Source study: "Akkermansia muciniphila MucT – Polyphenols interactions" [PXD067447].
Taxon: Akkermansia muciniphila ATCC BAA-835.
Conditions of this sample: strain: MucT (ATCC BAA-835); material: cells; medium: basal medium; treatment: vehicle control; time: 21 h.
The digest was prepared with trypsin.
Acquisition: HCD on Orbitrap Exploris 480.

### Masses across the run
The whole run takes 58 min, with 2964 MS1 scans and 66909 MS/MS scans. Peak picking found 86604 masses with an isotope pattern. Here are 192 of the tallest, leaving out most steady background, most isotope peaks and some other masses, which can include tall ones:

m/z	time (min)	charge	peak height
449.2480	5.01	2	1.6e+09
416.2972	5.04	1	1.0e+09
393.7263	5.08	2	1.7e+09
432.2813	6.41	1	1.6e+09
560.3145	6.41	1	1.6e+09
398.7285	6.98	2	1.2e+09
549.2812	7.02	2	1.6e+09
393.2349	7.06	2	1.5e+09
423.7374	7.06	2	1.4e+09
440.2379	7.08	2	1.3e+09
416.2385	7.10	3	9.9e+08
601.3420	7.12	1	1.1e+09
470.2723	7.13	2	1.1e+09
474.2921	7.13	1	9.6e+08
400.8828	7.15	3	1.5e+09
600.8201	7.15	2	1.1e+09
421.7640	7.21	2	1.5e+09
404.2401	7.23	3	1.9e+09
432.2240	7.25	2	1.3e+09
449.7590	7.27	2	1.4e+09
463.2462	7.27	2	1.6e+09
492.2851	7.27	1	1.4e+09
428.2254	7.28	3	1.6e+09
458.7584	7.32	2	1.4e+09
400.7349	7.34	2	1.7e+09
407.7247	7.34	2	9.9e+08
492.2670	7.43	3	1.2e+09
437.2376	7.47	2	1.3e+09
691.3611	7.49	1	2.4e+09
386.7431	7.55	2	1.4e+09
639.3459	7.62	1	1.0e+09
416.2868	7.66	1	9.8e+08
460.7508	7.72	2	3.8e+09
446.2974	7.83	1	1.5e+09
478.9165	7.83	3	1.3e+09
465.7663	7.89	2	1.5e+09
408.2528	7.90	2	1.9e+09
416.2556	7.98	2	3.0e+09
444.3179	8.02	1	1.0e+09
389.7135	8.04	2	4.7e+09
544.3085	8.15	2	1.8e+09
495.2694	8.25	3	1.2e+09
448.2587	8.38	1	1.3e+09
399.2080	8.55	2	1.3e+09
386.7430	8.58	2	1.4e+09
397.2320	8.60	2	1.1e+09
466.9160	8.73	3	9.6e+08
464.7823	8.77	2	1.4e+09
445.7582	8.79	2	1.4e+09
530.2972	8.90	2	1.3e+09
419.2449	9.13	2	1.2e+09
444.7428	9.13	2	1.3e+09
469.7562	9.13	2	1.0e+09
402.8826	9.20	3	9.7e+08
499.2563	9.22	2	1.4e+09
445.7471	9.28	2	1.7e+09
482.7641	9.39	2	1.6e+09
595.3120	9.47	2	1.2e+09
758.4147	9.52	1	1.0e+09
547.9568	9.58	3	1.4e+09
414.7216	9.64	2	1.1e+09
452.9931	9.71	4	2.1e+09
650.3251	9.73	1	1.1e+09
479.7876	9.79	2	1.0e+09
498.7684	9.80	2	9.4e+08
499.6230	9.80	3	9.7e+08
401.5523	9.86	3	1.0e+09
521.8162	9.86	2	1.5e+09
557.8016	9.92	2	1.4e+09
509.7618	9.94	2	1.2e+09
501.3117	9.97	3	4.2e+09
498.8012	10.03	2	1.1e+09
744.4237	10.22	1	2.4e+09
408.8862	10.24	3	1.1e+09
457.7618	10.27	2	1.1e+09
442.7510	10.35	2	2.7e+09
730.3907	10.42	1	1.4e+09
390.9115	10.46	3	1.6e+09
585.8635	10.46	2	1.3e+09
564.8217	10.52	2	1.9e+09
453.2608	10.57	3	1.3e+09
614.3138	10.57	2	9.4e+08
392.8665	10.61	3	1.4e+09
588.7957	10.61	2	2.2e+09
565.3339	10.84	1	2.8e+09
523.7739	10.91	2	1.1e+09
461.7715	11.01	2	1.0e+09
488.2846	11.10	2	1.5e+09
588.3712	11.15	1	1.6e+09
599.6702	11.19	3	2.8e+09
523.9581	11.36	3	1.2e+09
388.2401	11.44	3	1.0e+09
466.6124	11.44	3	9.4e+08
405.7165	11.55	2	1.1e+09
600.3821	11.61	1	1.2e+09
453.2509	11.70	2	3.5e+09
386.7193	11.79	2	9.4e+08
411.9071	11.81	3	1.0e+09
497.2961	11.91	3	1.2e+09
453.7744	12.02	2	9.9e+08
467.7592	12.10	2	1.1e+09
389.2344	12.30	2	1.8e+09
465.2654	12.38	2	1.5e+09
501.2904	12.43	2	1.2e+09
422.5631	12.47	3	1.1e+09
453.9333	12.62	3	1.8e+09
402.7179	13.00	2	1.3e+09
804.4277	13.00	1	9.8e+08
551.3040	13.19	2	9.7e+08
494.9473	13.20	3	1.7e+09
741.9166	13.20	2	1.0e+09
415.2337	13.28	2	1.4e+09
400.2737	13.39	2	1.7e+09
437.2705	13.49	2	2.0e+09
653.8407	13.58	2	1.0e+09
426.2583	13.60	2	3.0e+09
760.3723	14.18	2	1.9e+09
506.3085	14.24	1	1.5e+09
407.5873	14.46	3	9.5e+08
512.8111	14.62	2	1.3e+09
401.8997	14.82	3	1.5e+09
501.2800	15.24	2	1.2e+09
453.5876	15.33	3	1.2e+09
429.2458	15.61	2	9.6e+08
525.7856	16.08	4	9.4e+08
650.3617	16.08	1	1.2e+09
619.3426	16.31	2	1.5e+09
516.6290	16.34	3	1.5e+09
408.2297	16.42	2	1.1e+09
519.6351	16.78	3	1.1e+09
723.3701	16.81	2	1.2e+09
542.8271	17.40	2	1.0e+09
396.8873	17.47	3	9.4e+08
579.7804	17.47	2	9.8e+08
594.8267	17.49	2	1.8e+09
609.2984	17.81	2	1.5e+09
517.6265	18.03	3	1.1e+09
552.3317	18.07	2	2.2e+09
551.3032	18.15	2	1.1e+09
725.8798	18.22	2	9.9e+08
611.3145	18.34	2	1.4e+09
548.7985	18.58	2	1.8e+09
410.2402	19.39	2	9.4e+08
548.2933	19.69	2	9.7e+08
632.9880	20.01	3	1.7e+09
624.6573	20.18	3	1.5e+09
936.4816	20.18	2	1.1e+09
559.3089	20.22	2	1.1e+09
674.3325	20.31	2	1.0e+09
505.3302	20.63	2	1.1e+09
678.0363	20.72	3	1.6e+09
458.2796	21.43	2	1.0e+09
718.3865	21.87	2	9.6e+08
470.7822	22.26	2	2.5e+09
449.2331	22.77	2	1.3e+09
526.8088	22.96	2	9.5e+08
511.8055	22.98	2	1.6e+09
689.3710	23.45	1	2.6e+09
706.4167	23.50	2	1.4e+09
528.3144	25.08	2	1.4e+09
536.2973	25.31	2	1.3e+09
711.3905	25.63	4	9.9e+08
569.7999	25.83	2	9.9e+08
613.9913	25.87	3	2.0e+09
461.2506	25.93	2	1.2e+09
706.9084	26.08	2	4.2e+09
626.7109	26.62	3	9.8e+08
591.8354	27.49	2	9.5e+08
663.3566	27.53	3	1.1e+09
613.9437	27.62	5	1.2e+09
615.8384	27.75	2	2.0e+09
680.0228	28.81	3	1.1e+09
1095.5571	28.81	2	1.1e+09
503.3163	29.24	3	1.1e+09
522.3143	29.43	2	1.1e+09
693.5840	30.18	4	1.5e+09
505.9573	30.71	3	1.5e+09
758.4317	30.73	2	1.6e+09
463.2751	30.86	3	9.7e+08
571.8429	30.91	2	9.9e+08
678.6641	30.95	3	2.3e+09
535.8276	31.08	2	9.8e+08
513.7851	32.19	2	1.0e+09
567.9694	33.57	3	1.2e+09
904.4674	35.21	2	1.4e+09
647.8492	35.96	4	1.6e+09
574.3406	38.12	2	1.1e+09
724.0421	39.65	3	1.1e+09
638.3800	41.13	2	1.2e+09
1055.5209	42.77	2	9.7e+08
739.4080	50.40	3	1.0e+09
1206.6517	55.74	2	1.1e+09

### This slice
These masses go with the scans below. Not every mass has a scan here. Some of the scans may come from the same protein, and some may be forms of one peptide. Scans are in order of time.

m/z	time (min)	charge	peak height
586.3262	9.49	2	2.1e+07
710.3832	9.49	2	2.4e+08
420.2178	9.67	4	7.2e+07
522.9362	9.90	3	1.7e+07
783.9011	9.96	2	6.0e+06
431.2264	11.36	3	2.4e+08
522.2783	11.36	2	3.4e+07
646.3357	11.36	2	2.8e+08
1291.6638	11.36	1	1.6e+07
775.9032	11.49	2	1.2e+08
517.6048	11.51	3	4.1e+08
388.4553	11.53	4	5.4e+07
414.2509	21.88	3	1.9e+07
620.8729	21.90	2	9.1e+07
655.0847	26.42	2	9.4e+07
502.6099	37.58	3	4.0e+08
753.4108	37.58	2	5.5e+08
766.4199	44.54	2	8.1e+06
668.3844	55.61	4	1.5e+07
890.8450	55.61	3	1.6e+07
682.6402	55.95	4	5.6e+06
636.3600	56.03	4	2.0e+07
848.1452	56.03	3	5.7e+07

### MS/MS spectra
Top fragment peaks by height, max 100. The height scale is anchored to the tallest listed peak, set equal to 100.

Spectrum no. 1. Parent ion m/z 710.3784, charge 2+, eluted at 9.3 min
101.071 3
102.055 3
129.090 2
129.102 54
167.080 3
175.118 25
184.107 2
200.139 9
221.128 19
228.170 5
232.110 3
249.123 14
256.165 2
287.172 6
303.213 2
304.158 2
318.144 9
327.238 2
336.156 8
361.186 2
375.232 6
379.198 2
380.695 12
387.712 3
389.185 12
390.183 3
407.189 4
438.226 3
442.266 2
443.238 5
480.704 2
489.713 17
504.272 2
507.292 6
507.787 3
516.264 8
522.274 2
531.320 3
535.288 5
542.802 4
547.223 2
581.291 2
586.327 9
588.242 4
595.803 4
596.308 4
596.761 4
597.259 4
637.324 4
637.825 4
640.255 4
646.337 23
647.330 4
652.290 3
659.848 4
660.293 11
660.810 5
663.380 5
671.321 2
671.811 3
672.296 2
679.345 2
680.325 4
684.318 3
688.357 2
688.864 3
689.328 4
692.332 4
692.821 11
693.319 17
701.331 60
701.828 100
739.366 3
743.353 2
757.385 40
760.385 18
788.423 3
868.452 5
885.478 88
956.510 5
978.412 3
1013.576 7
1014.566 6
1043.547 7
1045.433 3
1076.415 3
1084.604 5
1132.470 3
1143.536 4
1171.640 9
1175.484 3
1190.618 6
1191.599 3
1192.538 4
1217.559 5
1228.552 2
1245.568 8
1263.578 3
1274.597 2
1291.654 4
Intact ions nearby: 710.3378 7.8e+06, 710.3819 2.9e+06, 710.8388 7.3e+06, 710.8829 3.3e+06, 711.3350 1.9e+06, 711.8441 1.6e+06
Candidates, best first:
1. TFSAKPQEVERK 0.90
Fragment annotation: 303.213 [y2] | 531.320 [y4] | 788.423 [y6] | 885.478 [y7] | 443.238 [y7^2] | 1013.576 [y8] | 507.292 [y8^2] | 1084.604 [y9] | 542.802 [y9^2] | 1171.640 [y10] | 586.327 [y10^2] | 659.848 [y11^2] | 249.123 [b2] | 336.156 [b3] | 407.189 [b4] | 535.288 [b5] | 760.385 [b7] | 637.324 [b11^2] | 129.102 [y1-18] | 868.452 [y7-17] | 318.144 [b3-18] | 389.185 [b4-18] | 221.128 [a2] | 379.198 [a4] | 287.172 [internal SAK] | 739.366 [internal PQEVER] | 101.071 [Q immonium] | 102.055 [E immonium] | 637.825 [b11^2+i]

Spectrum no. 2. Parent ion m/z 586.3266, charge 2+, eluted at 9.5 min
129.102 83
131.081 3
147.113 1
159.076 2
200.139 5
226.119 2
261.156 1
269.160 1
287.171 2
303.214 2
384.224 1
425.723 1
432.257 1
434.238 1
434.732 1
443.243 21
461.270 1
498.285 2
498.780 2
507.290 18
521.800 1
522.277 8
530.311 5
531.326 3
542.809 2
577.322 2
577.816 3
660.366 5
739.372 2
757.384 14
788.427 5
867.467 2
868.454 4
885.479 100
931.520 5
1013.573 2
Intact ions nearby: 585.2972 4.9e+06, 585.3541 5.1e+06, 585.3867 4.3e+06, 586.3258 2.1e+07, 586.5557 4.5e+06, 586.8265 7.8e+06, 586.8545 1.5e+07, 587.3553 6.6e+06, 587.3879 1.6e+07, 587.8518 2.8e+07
Compared with scan 1, the neutral mass is about 248.10 Da lighter. The two peak together, so the shorter may have broken off the longer in the ion source. Recurring here: scan 1's y2, y4, y6, y7, y7^2, y8, y8^2 and y9^2.
Candidates, best first:
1. SAKPQEVERK 0.99
Fragment annotation: 147.113 [y1] | 303.214 [y2] | 432.257 [y3] | 531.326 [y4] | 660.366 [y5] | 788.427 [y6] | 885.479 [y7] | 443.243 [y7^2] | 1013.573 [y8] | 507.290 [y8^2] | 542.809 [y9^2] | 159.076 [b2] | 287.171 [b3] | 384.224 [b4] | 129.102 [y1-18] | 867.467 [y7-18] | 868.454 [y7-17] | 434.238 [y7-18^2] | 434.732 [y7-17^2] | 498.285 [y8-18^2] | 498.780 [y8-17^2] | 269.160 [b3-18] | 131.081 [a2] | 577.322 [precursor-18^2] | 577.816 [precursor-17^2] | 200.139 [internal AK] | 226.119 [internal PQ] | 739.372 [internal PQEVER]

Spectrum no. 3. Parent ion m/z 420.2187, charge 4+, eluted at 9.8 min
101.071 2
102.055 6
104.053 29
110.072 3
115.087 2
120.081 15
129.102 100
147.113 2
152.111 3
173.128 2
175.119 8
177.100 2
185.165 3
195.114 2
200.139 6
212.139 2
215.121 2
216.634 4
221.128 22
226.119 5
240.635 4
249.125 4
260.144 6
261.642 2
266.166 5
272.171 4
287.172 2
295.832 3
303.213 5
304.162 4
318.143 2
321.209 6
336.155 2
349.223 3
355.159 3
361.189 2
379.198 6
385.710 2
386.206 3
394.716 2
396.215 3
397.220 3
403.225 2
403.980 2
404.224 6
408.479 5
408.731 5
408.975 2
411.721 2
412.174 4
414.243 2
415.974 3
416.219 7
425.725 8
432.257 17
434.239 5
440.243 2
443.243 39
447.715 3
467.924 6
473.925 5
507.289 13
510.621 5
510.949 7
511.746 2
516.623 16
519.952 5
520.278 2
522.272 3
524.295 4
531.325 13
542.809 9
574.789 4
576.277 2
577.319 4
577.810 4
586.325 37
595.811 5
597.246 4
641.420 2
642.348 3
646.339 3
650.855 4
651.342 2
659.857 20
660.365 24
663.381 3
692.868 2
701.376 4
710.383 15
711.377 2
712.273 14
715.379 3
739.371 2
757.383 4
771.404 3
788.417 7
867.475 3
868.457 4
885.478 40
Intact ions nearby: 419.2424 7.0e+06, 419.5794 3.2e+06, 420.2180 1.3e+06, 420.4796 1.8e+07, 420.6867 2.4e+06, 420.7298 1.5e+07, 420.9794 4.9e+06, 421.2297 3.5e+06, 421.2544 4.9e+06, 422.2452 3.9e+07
Candidates, best first: not identified

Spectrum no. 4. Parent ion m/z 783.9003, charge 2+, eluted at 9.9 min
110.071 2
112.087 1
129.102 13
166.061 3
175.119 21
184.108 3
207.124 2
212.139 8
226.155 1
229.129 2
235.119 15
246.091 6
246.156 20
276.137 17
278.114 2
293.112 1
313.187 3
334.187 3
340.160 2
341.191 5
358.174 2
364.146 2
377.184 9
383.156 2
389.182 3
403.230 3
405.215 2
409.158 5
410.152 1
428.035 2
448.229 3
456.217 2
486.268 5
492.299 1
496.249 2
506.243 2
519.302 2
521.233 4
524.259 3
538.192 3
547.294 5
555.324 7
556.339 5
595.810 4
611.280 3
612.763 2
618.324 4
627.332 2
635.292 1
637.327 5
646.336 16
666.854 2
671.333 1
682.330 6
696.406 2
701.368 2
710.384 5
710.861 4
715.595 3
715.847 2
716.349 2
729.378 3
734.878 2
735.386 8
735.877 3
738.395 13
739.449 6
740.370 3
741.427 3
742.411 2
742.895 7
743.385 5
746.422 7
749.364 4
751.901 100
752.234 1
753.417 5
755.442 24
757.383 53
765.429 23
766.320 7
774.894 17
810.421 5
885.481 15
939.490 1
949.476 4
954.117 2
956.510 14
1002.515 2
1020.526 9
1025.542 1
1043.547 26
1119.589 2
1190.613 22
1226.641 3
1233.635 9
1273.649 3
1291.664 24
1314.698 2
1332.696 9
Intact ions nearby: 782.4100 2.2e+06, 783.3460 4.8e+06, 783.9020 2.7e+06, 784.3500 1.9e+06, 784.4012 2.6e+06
Candidates, best first:
1. M[Oxidation]KTFSAKPQEVER 0.99
Fragment annotation: 175.119 [y1] | 403.230 [y3] | 757.383 [y6] | 885.481 [y7] | 956.510 [y8] | 1043.547 [y9] | 1190.613 [y10] | 595.810 [y10^2] | 1291.664 [y11] | 646.336 [y11^2] | 710.384 [y12^2] | 276.137 [b2] | 377.184 [b3] | 524.259 [b4] | 611.280 [b5] | 682.330 [b6] | 810.421 [b7] | 939.490 [y8-17] | 1025.542 [y9-18] | 1273.649 [y11-18] | 637.327 [y11-18^2] | 701.368 [y12-18^2] | 212.139 [b2-64] | 313.187 [b3-64] | 506.243 [b4-18] | 618.324 [b6-64] | 746.422 [b7-64] | 751.901 [precursor-64^2] | 774.894 [precursor-18^2] | 112.087 [R-17 immonium]

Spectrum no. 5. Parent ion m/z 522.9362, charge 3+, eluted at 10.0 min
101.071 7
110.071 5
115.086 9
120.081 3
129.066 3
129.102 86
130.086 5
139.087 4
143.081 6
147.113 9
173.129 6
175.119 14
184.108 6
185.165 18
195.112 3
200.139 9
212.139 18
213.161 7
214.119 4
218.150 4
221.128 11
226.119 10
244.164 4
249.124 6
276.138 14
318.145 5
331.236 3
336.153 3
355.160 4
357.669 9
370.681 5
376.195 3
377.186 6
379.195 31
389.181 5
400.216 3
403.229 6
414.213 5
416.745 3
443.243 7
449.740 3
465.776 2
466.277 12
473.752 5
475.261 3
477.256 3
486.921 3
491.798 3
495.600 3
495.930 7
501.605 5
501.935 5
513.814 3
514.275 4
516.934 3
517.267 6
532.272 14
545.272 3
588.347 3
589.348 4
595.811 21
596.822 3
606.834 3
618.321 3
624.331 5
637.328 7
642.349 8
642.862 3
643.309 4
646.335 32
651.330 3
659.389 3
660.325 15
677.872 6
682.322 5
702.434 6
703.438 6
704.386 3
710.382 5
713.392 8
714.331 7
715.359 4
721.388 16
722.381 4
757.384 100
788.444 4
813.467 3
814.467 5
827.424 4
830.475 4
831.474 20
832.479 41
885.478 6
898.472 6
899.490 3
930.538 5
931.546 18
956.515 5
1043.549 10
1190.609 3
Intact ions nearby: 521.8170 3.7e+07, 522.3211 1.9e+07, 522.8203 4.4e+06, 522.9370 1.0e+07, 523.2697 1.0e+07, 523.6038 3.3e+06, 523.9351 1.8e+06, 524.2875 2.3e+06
Same neutral mass as scan 4, at another charge and at about the same time. Recurring here: that scan's y6, y7, y8, y9, y10, y10^2, y11^2 and y12^2.
Candidates, best first:
1. M[Oxidation]KTFSAKPQEVER 0.99
Fragment annotation: 175.119 [y1] | 403.229 [y3] | 532.272 [y4] | 660.325 [y5] | 757.384 [y6] | 379.195 [y6^2] | 885.478 [y7] | 443.243 [y7^2] | 956.515 [y8] | 1043.549 [y9] | 1190.609 [y10] | 595.811 [y10^2] | 646.335 [y11^2] | 710.382 [y12^2] | 276.138 [b2] | 377.186 [b3] | 682.322 [b6] | 643.309 [y5-17] | 370.681 [y6-17^2] | 637.328 [y11-18^2] | 212.139 [b2-64] | 618.321 [b6-64] | 501.605 [precursor-64^3] | 516.934 [precursor-18^3] | 318.145 [internal TFS-18] | 336.153 [internal TFS] | 355.160 [internal PQE] | 101.071 [Q immonium] | 120.081 [F immonium] | 501.935 [precursor-64^3+i]

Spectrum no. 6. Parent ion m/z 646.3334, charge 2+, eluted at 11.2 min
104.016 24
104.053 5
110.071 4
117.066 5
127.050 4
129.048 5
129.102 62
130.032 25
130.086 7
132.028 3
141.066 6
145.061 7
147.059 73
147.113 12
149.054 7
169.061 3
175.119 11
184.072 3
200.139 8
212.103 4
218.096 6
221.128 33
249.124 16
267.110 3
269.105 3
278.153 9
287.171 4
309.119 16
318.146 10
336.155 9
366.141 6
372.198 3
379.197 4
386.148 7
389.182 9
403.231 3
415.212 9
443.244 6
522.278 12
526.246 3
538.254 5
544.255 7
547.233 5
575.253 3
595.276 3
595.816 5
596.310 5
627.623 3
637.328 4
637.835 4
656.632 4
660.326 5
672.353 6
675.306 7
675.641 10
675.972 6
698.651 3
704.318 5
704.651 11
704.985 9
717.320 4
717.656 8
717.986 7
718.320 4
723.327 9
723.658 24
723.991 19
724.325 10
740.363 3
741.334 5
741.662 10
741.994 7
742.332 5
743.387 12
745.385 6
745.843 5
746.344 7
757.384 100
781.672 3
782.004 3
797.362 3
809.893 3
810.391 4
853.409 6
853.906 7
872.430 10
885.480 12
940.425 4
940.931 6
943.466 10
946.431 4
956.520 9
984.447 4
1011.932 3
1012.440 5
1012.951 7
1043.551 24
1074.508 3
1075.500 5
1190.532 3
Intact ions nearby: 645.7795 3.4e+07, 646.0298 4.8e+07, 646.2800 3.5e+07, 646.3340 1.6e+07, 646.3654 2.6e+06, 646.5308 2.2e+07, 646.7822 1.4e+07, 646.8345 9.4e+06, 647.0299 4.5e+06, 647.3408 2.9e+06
Against scan 1, the neutral mass is about 128.09 Da lighter. Recurring here: that scan's b2 and b3. Moved by the same mass, divided by the ion's charge: that scan's y2 to 175.119 (y1 here), y4 to 403.231 (y3 here), y6 to 660.326 (y5 here), y7 to 757.384 (y6 here), y7^2 to 379.197 (y6^2 here).
Candidates, best first:
1. TFSAKPQEVER 0.99
Fragment annotation: 175.119 [y1] | 403.231 [y3] | 660.326 [y5] | 757.384 [y6] | 379.197 [y6^2] | 885.480 [y7] | 443.244 [y7^2] | 956.520 [y8] | 1043.551 [y9] | 522.278 [y9^2] | 595.816 [y10^2] | 249.124 [b2] | 336.155 [b3] | 740.363 [y6-17] | 318.146 [b3-18] | 389.182 [b4-18] | 221.128 [a2] | 637.328 [precursor-18^2] | 287.171 [internal SAK] | 637.835 [precursor-18^2+i]

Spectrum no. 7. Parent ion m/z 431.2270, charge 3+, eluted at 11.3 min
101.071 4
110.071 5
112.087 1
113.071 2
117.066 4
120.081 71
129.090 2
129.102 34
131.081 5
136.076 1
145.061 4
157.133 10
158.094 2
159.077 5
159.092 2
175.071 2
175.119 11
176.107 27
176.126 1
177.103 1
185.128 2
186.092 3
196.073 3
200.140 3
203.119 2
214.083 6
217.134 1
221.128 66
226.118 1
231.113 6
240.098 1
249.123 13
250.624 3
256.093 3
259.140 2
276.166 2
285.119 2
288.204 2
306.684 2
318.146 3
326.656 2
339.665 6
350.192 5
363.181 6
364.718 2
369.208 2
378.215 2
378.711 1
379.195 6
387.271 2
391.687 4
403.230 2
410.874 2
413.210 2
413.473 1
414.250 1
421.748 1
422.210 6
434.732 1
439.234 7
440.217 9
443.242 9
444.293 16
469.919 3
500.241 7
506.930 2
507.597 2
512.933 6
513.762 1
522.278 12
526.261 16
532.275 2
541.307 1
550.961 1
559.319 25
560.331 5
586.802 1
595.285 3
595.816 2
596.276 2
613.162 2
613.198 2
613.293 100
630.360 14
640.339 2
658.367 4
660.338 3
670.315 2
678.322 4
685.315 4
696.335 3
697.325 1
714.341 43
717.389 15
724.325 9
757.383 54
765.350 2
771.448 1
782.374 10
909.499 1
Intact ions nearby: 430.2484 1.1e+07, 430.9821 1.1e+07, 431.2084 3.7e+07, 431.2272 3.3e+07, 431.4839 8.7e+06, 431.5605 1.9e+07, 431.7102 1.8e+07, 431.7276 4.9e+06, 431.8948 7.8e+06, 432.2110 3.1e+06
The same neutral mass as scan 6, at another charge and at about the same time. Recurring here: that scan's b2, y1, y3, y6, y6^2, y7^2, y9^2 and y10^2.
Candidates, best first:
1. TFSAKPQEVER 0.99
Fragment annotation: 175.119 [y1] | 403.230 [y3] | 532.275 [y4] | 757.383 [y6] | 379.195 [y6^2] | 443.242 [y7^2] | 522.278 [y9^2] | 595.816 [y10^2] | 249.123 [b2] | 158.094 [y1-17] | 434.732 [y7-17^2] | 513.762 [y9-17^2] | 586.802 [y10-18^2] | 231.113 [b2-18] | 318.146 [b3-18] | 259.140 [b5-18^2] | 221.128 [a2] | 101.071 [Q immonium] | 112.087 [R-17 immonium] | 120.081 [F immonium]

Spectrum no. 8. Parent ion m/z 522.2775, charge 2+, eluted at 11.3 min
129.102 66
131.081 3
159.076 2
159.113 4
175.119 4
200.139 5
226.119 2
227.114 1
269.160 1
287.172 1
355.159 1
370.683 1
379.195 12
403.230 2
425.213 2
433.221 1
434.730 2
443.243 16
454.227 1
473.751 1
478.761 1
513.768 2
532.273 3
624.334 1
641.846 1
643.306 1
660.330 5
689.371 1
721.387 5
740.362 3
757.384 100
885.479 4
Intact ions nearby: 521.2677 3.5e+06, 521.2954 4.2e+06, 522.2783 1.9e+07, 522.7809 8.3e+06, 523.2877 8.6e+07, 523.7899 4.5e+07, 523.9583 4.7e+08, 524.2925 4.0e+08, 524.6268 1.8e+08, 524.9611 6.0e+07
Relative to scan 2, the neutral mass is about 128.10 Da lighter. Shared peaks include that scan's b2 and b3. Moved by the same mass: that scan's y2 to 175.119 (y1 here), y4 to 403.230 (y3 here), y5 to 532.273 (y4 here), y6 to 660.330 (y5 here), y7 to 757.384 (y6 here).
Candidates, best first:
1. SAKPQEVER 0.99
Fragment annotation: 175.119 [y1] | 403.230 [y3] | 532.273 [y4] | 660.330 [y5] | 757.384 [y6] | 379.195 [y6^2] | 885.479 [y7] | 443.243 [y7^2] | 478.761 [y8^2] | 159.076 [b2] | 287.172 [b3] | 643.306 [y5-17] | 740.362 [y6-17] | 370.683 [y6-17^2] | 434.730 [y7-17^2] | 269.160 [b3-18] | 131.081 [a2] | 513.768 [precursor-17^2] | 200.139 [internal AK] | 226.119 [internal PQ] | 355.159 [internal PQE] | 454.227 [internal PQEV]

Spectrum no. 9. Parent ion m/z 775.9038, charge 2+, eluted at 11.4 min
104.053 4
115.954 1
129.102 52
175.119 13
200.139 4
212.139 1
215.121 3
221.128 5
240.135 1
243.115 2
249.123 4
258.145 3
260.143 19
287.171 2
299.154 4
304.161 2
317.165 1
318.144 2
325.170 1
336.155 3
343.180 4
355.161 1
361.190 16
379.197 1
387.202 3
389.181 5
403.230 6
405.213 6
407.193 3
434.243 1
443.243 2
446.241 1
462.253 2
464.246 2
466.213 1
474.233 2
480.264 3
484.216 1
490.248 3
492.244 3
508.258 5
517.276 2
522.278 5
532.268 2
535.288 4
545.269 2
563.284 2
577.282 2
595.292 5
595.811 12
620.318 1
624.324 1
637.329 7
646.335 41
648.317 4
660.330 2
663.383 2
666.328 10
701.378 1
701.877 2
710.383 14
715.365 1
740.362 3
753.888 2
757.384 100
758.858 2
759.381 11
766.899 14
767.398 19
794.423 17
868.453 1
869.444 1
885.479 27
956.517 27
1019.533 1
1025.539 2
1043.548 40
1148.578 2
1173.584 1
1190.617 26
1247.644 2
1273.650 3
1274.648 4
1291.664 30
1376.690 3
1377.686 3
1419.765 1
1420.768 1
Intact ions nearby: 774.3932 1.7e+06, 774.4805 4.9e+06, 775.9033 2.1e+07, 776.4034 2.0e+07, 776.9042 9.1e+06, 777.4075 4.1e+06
Compared with scan 4, this peptide measures about 15.99 Da lighter. Shared peaks include that scan's y7, y8, y9, y10, y10^2, y11, y11^2 and y12^2. Moved by the same mass: scan 4's b2 to 260.143, b3 to 361.190, b4 to 508.258, b5 to 595.292, b6 to 666.328.
Candidates, best first:
1. MKTFSAKPQEVER 0.99
Fragment annotation: 175.119 [y1] | 304.161 [y2] | 403.230 [y3] | 532.268 [y4] | 660.330 [y5] | 757.384 [y6] | 379.197 [y6^2] | 885.479 [y7] | 443.243 [y7^2] | 956.517 [y8] | 1043.548 [y9] | 522.278 [y9^2] | 1190.617 [y10] | 595.811 [y10^2] | 1291.664 [y11] | 646.335 [y11^2] | 1419.765 [y12] | 710.383 [y12^2] | 260.143 [b2] | 361.190 [b3] | 508.258 [b4] | 595.292 [b5] | 666.328 [b6] | 794.423 [b7] | 446.241 [b8^2] | 1019.533 [b9] | 1148.578 [b10] | 1247.644 [b11] | 624.324 [b11^2] | 1376.690 [b12] | 740.362 [y6-17] | 868.453 [y7-17] | 1025.539 [y9-18] | 1173.584 [y10-17] | 1273.650 [y11-18] | 1274.648 [y11-17] | 637.329 [y11-18^2] | 701.378 [y12-18^2] | 243.115 [b2-17] | 343.180 [b3-18] | 490.248 [b4-18] | 577.282 [b5-18] | 648.317 [b6-18] | 480.264 [a4] | 766.899 [precursor-18^2] | 200.139 [internal AK] | 221.128 [internal TF-28] | 249.123 [internal TF] | 287.171 [internal SAK] | 318.144 [internal TFS-18] | 336.155 [internal TFS] | 355.161 [internal PQE] | 407.193 [internal TFSA] | 434.243 [internal FSAK] | 104.053 [M immonium] | 701.877 [y12-18^2+i] | 767.398 [precursor-18^2+i] | 1377.686 [b12+i] | 1420.768 [y12+i]

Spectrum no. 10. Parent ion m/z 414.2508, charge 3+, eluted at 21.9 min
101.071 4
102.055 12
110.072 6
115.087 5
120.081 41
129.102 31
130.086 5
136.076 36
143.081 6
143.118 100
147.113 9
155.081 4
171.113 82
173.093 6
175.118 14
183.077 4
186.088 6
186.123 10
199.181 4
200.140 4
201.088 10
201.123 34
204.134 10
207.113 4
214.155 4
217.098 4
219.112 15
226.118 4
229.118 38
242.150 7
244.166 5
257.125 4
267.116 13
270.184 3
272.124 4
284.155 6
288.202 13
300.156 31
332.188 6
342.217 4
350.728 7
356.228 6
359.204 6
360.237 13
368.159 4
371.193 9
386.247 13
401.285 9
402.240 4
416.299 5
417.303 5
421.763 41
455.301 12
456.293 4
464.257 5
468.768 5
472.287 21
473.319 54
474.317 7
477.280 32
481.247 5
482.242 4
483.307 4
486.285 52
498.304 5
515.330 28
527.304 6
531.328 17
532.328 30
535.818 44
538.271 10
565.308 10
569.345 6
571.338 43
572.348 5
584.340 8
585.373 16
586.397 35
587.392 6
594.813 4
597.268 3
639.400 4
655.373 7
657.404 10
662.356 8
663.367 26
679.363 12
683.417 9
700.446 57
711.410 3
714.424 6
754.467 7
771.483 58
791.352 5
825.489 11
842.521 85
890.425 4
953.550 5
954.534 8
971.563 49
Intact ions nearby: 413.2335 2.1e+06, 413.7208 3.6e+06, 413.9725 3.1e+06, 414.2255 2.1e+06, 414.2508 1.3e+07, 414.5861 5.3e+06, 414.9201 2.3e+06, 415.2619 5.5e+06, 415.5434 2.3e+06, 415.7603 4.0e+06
Candidates, best first:
1. VAVEAANILRGK 0.99
Fragment annotation: 147.113 [y1] | 204.134 [y2] | 360.237 [y3] | 473.319 [y4] | 700.446 [y6] | 350.728 [y6^2] | 771.483 [y7] | 386.247 [y7^2] | 842.521 [y8] | 421.763 [y8^2] | 971.563 [y9] | 486.285 [y9^2] | 535.818 [y10^2] | 571.338 [y11^2] | 171.113 [b2] | 270.184 [b3] | 129.102 [y1-18] | 130.086 [y1-17] | 186.123 [y2-18] | 456.293 [y4-17] | 683.417 [y6-17] | 342.217 [y6-17^2] | 825.489 [y8-17] | 953.550 [y9-18] | 954.534 [y9-17] | 477.280 [y9-18^2] | 527.304 [y10-17^2] | 143.118 [a2] | 115.087 [internal AA-28] | 143.081 [internal AA] | 173.093 [internal EA-28] | 183.077 [internal EA-18] | 186.088 [internal AN] | 201.088 [internal EA] | 201.123 [internal VE-28] | 229.118 [internal VE] | 257.125 [internal AAN] | 272.124 [internal EAA] | 300.156 [internal AVE] | 371.193 [internal AVEA] | 102.055 [E immonium]
Apparently also in the isolation window: AGLIISPR (2+, m/z 413.76): 175.118 [y1] | 242.150 [b3] | 359.204 [y3] | 472.287 [y4] | 585.373 [y5]

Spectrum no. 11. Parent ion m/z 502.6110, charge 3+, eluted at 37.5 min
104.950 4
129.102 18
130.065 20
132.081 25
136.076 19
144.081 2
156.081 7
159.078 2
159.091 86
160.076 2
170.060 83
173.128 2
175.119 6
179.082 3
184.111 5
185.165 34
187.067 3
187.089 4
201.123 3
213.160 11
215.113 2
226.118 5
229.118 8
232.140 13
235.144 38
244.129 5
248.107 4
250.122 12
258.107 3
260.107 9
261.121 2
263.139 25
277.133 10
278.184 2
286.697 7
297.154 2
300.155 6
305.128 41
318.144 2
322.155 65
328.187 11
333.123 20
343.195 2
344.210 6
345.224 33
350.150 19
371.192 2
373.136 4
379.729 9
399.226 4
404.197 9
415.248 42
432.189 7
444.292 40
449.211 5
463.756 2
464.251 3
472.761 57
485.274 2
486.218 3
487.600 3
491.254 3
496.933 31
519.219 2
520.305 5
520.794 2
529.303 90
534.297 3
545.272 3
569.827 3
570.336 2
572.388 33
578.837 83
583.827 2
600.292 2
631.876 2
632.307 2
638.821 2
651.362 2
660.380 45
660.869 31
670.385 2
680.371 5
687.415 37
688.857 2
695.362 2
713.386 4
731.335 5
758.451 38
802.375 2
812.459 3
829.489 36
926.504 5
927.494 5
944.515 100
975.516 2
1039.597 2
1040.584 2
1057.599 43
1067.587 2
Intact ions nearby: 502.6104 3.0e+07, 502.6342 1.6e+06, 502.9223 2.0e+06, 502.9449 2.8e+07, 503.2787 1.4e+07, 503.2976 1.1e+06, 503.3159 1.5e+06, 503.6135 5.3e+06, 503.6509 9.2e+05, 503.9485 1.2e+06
Candidates, best first:
1. WYVIDAADKVLGR 0.99
Fragment annotation: 175.119 [y1] | 232.140 [y2] | 345.224 [y3] | 444.292 [y4] | 572.388 [y5] | 286.697 [y5^2] | 687.415 [y6] | 344.210 [y6^2] | 758.451 [y7] | 379.729 [y7^2] | 829.489 [y8] | 415.248 [y8^2] | 944.515 [y9] | 472.761 [y9^2] | 1057.599 [y10] | 529.303 [y10^2] | 578.837 [y11^2] | 350.150 [b2] | 215.113 [y2-17] | 278.184 [y5-17^2] | 670.385 [y6-17] | 812.459 [y8-17] | 926.504 [y9-18] | 927.494 [y9-17] | 463.756 [y9-18^2] | 464.251 [y9-17^2] | 1039.597 [y10-18] | 520.794 [y10-17^2] | 569.827 [y11-18^2] | 651.362 [y12-18^2] | 322.155 [a2] | 496.933 [precursor-17^3] | 185.165 [internal VI-28] | 201.123 [internal ID-28] | 213.160 [internal VI] | 229.118 [internal ID] | 235.144 [internal YV-28] | 244.129 [internal DK] | 258.107 [internal DAA] | 263.139 [internal YV] | 300.155 [internal IDA] | 328.187 [internal VID] | 343.195 [internal DKV] | 371.192 [internal IDAA] | 373.136 [internal DAAD] | 399.226 [internal VIDA] | 136.076 [Y immonium] | 159.091 [W immonium]

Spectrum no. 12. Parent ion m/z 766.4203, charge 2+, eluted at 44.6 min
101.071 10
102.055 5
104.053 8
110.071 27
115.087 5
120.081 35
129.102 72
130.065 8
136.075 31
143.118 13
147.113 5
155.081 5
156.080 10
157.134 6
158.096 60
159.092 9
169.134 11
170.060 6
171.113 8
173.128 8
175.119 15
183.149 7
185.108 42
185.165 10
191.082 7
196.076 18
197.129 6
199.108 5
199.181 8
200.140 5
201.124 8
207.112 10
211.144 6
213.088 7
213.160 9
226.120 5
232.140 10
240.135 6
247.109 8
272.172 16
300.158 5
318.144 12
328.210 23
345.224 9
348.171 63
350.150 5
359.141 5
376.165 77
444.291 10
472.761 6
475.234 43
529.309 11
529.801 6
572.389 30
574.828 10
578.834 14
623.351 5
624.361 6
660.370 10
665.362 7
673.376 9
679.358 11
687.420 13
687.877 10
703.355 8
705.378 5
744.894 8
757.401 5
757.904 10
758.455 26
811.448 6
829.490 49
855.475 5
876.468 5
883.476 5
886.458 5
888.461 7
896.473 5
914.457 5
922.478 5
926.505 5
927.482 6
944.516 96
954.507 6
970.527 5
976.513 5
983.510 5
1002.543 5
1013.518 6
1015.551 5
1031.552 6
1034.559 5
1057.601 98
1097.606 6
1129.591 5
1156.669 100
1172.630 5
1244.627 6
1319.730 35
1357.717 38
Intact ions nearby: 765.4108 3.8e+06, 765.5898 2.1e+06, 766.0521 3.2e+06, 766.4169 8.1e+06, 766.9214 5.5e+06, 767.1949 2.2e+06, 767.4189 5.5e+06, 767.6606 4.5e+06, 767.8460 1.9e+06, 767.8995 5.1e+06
Relative to scan 11, this peptide measures about 26.01 Da heavier. Recurring here: scan 11's y6, y7, y8, y9, y9^2, y10, y10^2 and y11^2. Moved by the same mass: that scan's b2 to 376.165.
Candidates, best first:
1. [Delta:H(2)C(2)]-WYVIDAADKVLGR 0.70
Fragment annotation: 175.119 [y1] | 232.140 [y2] | 345.224 [y3] | 444.291 [y4] | 572.389 [y5] | 687.420 [y6] | 758.455 [y7] | 829.490 [y8] | 944.516 [y9] | 472.761 [y9^2] | 1057.601 [y10] | 529.309 [y10^2] | 1156.669 [y11] | 578.834 [y11^2] | 1319.730 [y12] | 660.370 [y12^2] | 376.165 [b2] | 475.234 [b3] | 1357.717 [b12] | 679.358 [b12^2] | 926.505 [y9-18] | 927.482 [y9-17] | 185.108 [a1] | 348.171 [a2] | 757.904 [precursor-17^2] | 143.118 [internal LG-28] | 171.113 [internal LG] | 185.165 [internal VI-28] | 213.160 [internal VI] | 300.158 [internal IDA] | 136.075 [Y immonium] | 159.092 [W immonium]

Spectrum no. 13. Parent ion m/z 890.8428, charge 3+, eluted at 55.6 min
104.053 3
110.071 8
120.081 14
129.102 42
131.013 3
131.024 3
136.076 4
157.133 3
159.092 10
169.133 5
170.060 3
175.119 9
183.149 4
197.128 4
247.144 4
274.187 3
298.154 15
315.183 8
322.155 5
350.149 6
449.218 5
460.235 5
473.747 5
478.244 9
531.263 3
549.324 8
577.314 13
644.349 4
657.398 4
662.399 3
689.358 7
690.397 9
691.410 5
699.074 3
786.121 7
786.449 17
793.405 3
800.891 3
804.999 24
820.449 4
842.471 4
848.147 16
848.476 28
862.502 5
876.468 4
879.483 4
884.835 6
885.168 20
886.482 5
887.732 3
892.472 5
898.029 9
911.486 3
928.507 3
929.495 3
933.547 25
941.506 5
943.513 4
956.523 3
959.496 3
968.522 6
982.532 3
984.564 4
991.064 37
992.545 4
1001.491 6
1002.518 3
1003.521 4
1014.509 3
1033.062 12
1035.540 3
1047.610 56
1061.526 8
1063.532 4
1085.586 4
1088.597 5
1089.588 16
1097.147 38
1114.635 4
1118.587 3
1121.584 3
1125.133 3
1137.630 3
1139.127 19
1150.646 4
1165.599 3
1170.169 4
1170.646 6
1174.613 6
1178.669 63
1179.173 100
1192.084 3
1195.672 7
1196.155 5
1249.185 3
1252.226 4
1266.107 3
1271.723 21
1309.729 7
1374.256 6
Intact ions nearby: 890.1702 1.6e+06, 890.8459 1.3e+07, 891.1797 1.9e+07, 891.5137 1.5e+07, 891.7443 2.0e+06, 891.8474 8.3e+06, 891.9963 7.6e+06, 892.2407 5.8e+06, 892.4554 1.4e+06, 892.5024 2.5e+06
Candidates, best first:
1. KWYVIDAADKVLGRVAVEAANILR 0.99
Fragment annotation: 175.119 [y1] | 657.398 [y6] | 786.449 [y7] | 691.410 [y13^2] | 804.999 [y15^2] | 862.502 [y16^2] | 898.029 [y17^2] | 933.547 [y18^2] | 991.064 [y19^2] | 1047.610 [y20^2] | 1097.147 [y21^2] | 1178.669 [y22^2] | 786.121 [y22^3] | 1271.723 [y23^2] | 848.147 [y23^3] | 315.183 [b2] | 478.244 [b3] | 577.314 [b4] | 690.397 [b5] | 876.468 [b7] | 982.532 [y19-17^2] | 1170.169 [y22-17^2] | 298.154 [b2-17] | 460.235 [b3-18] | 929.495 [b8-18] | 662.399 [a5] | 884.835 [precursor-18^3] | 885.168 [precursor-17^3] | 322.155 [internal WY-28] | 350.149 [internal WY] | 449.218 [internal WYV] | 136.076 [Y immonium] | 159.092 [W immonium] | 848.476 [y23^3+i] | 1179.173 [y22^2+i]

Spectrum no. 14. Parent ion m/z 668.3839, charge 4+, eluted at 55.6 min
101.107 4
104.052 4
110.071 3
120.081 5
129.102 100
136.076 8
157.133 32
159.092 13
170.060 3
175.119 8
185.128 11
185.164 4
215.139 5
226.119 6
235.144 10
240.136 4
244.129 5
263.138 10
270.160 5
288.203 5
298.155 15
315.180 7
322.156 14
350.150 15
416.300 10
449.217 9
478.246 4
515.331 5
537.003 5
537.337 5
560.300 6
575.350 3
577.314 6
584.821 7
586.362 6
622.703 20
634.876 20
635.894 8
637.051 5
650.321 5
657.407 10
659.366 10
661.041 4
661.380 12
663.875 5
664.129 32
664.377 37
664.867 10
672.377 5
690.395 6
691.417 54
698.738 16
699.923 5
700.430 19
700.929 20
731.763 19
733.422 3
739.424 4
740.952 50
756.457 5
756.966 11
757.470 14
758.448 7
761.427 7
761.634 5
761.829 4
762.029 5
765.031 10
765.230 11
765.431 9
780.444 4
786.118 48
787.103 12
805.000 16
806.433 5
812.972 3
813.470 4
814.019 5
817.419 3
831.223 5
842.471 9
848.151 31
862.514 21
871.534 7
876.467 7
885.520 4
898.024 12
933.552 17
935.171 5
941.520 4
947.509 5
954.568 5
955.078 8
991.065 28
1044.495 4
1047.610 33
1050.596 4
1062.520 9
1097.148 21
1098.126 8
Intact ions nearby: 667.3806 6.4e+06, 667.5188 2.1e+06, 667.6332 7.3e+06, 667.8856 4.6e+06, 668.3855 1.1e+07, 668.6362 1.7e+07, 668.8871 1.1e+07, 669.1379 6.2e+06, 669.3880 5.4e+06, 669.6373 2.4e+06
Same neutral mass as scan 13, in a different charge state and at about the same time. Shared peaks include that scan's y16^2, y17^2, y18^2, y19^2, y20^2, y21^2, y22^3 and y23^3.
Candidates, best first:
1. KWYVIDAADKVLGRVAVEAANILR 0.99
Fragment annotation: 175.119 [y1] | 288.203 [y2] | 515.331 [y4] | 586.362 [y5] | 657.407 [y6] | 885.520 [y8] | 634.876 [y12^2] | 691.417 [y13^2] | 740.952 [y14^2] | 805.000 [y15^2] | 537.003 [y15^3] | 862.514 [y16^2] | 575.350 [y16^3] | 898.024 [y17^2] | 933.552 [y18^2] | 622.703 [y18^3] | 991.065 [y19^2] | 661.041 [y19^3] | 1047.610 [y20^2] | 698.738 [y20^3] | 1097.148 [y21^2] | 731.763 [y21^3] | 786.118 [y22^3] | 848.151 [y23^3] | 315.180 [b2] | 478.246 [b3] | 577.314 [b4] | 690.395 [b5] | 876.467 [b7] | 947.509 [b8] | 1062.520 [b9] | 298.155 [b2-17] | 101.107 [a1] | 663.875 [precursor-18^4] | 664.129 [precursor-17^4] | 235.144 [internal YV-28] | 244.129 [internal DK] | 263.138 [internal YV] | 322.156 [internal WY-28] | 350.150 [internal WY] | 449.217 [internal WYV] | 136.076 [Y immonium] | 159.092 [W immonium] | 537.337 [y15^3+i] | 664.377 [precursor-17^4+i]

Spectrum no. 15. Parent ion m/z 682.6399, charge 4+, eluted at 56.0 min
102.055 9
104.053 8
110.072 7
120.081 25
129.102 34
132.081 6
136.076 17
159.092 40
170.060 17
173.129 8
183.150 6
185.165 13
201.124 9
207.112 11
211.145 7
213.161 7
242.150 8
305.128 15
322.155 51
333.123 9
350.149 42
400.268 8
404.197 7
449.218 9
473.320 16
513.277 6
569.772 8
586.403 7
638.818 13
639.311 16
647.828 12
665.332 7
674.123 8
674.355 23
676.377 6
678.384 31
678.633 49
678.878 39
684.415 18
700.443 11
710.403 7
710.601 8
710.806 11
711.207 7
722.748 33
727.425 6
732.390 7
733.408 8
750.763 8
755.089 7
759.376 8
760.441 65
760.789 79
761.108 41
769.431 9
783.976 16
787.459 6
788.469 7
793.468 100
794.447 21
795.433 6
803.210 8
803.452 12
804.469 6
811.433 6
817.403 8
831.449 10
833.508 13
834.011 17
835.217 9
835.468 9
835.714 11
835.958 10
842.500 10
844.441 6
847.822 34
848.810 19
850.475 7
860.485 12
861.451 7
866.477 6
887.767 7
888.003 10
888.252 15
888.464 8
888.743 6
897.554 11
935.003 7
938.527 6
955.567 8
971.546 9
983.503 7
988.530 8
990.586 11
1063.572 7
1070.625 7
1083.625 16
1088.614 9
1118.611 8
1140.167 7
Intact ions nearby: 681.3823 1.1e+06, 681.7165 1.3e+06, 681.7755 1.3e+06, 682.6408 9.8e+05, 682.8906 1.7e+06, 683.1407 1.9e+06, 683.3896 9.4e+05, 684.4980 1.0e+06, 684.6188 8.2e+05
Compared with scan 11, this peptide measures about 1221.72 Da heavier. Shared peaks include that scan's b2. Shifted by that mass, divided by the ion's charge: scan 11's y5^2 to 897.554 (y17^2 here), y7^2 to 990.586 (y19^2 here), y9^2 to 1083.625 (y21^2 here), y10^2 to 1140.167 (y22^2 here).
Candidates, best first:
1. WYVIDAADKVLGRVAVEAANILRGK 0.99
Fragment annotation: 473.320 [y4] | 586.403 [y5] | 700.443 [y6] | 971.546 [y9] | 1070.625 [y10] | 727.425 [y14^2] | 783.976 [y15^2] | 833.508 [y16^2] | 897.554 [y17^2] | 990.586 [y19^2] | 684.415 [y20^3] | 1083.625 [y21^2] | 722.748 [y21^3] | 1140.167 [y22^2] | 760.441 [y22^3] | 793.468 [y23^3] | 847.822 [y24^3] | 350.149 [b2] | 449.218 [b3] | 129.102 [y1-18] | 935.003 [b17-17^2] | 322.155 [a2] | 678.384 [precursor-17^4] | 102.055 [E immonium] | 136.076 [Y immonium] | 159.092 [W immonium] | 678.633 [precursor-17^4+i] | 678.878 [precursor-17^4+2i] | 834.011 [y16^2+i]

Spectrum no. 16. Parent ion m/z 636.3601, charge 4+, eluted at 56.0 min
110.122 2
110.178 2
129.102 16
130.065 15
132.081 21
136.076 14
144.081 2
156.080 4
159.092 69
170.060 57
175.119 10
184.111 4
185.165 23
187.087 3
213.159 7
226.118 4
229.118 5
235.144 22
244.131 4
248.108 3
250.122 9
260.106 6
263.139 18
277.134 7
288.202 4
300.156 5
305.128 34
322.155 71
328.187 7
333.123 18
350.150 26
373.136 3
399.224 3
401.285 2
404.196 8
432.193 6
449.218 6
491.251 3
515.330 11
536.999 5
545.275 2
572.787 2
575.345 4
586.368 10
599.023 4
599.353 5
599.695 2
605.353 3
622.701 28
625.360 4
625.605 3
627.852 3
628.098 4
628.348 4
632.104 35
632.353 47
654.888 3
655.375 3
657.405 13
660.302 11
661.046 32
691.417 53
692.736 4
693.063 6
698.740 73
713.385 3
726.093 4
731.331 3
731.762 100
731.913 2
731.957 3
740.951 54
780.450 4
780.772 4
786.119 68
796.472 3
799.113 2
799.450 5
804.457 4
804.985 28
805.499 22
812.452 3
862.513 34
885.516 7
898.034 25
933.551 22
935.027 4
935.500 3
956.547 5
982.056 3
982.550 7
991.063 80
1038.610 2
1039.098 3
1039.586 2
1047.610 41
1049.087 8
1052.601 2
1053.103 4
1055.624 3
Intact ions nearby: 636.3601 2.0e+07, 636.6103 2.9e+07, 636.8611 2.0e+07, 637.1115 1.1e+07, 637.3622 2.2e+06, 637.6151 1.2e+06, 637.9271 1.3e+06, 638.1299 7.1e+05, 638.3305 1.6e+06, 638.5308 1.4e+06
Against scan 14, the neutral mass is about 128.10 Da lighter. The peaks in common include scan 14's y18^2, y18^3, y19^2, y19^3, y20^2, y20^3, y21^3 and y22^3. Shifted by that mass: that scan's b3 to 350.150 (b2 here), b4 to 449.218 (b3 here).
Candidates, best first:
1. WYVIDAADKVLGRVAVEAANILR 0.99
Fragment annotation: 175.119 [y1] | 288.202 [y2] | 401.285 [y3] | 515.330 [y4] | 586.368 [y5] | 657.405 [y6] | 885.516 [y8] | 956.547 [y9] | 1055.624 [y10] | 691.417 [y13^2] | 740.951 [y14^2] | 536.999 [y15^3] | 862.513 [y16^2] | 575.345 [y16^3] | 898.034 [y17^2] | 599.023 [y17^3] | 933.551 [y18^2] | 622.701 [y18^3] | 991.063 [y19^2] | 661.046 [y19^3] | 1047.610 [y20^2] | 698.740 [y20^3] | 731.762 [y21^3] | 786.119 [y22^3] | 350.150 [b2] | 449.218 [b3] | 982.056 [y19-18^2] | 982.550 [y19-17^2] | 1039.098 [y20-17^2] | 572.787 [b10-17^2] | 322.155 [a2] | 632.104 [precursor-17^4] | 185.165 [internal VI-28] | 213.159 [internal VI] | 229.118 [internal ID] | 235.144 [internal YV-28] | 244.131 [internal DK] | 263.139 [internal YV] | 300.156 [internal IDA] | 328.187 [internal VID] | 373.136 [internal DAAD] | 399.224 [internal VIDA] | 491.251 [internal YVID] | 136.076 [Y immonium] | 159.092 [W immonium] | 599.353 [y17^3+i] | 632.353 [precursor-17^4+i]

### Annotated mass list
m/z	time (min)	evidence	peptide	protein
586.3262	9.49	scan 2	SAKPQEVERK	rplM
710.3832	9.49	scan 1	TFSAKPQEVERK	rplM
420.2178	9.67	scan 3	no label	-
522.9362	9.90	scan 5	M[Oxidation]KTFSAKPQEVER	rplM
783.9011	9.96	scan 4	M[Oxidation]KTFSAKPQEVER	rplM
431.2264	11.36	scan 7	TFSAKPQEVER	rplM
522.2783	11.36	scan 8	SAKPQEVER	rplM
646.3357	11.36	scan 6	TFSAKPQEVER	rplM
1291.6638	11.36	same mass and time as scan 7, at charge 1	TFSAKPQEVER	rplM
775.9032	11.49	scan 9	MKTFSAKPQEVER	rplM
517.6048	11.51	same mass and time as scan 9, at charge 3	MKTFSAKPQEVER	rplM
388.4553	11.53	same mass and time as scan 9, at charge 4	MKTFSAKPQEVER	rplM
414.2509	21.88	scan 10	VAVEAANILRGK	rplM
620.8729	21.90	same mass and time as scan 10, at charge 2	VAVEAANILRGK	rplM
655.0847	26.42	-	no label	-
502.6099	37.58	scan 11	WYVIDAADKVLGR	rplM
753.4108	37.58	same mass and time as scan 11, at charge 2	WYVIDAADKVLGR	rplM
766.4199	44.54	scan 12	[Delta:H(2)C(2)]-WYVIDAADKVLGR (uncertain)	rplM, if the peptide is right
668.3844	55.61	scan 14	KWYVIDAADKVLGRVAVEAANILR	rplM
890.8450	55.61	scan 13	KWYVIDAADKVLGRVAVEAANILR	rplM
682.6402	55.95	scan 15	WYVIDAADKVLGRVAVEAANILRGK	rplM
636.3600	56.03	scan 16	WYVIDAADKVLGRVAVEAANILR	rplM
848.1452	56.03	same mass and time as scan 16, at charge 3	WYVIDAADKVLGRVAVEAANILR	rplM

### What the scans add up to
- Scans 1, 2, 4, 5, 6, 7, 8, 9, 10, 11, 13, 14, 15 and 16: 10 peptides of Large ribosomal subunit protein uL13 (rplM, B2URH4). These scans cover residues 1-39 of its 142 residues. Scan 12 may belong here too.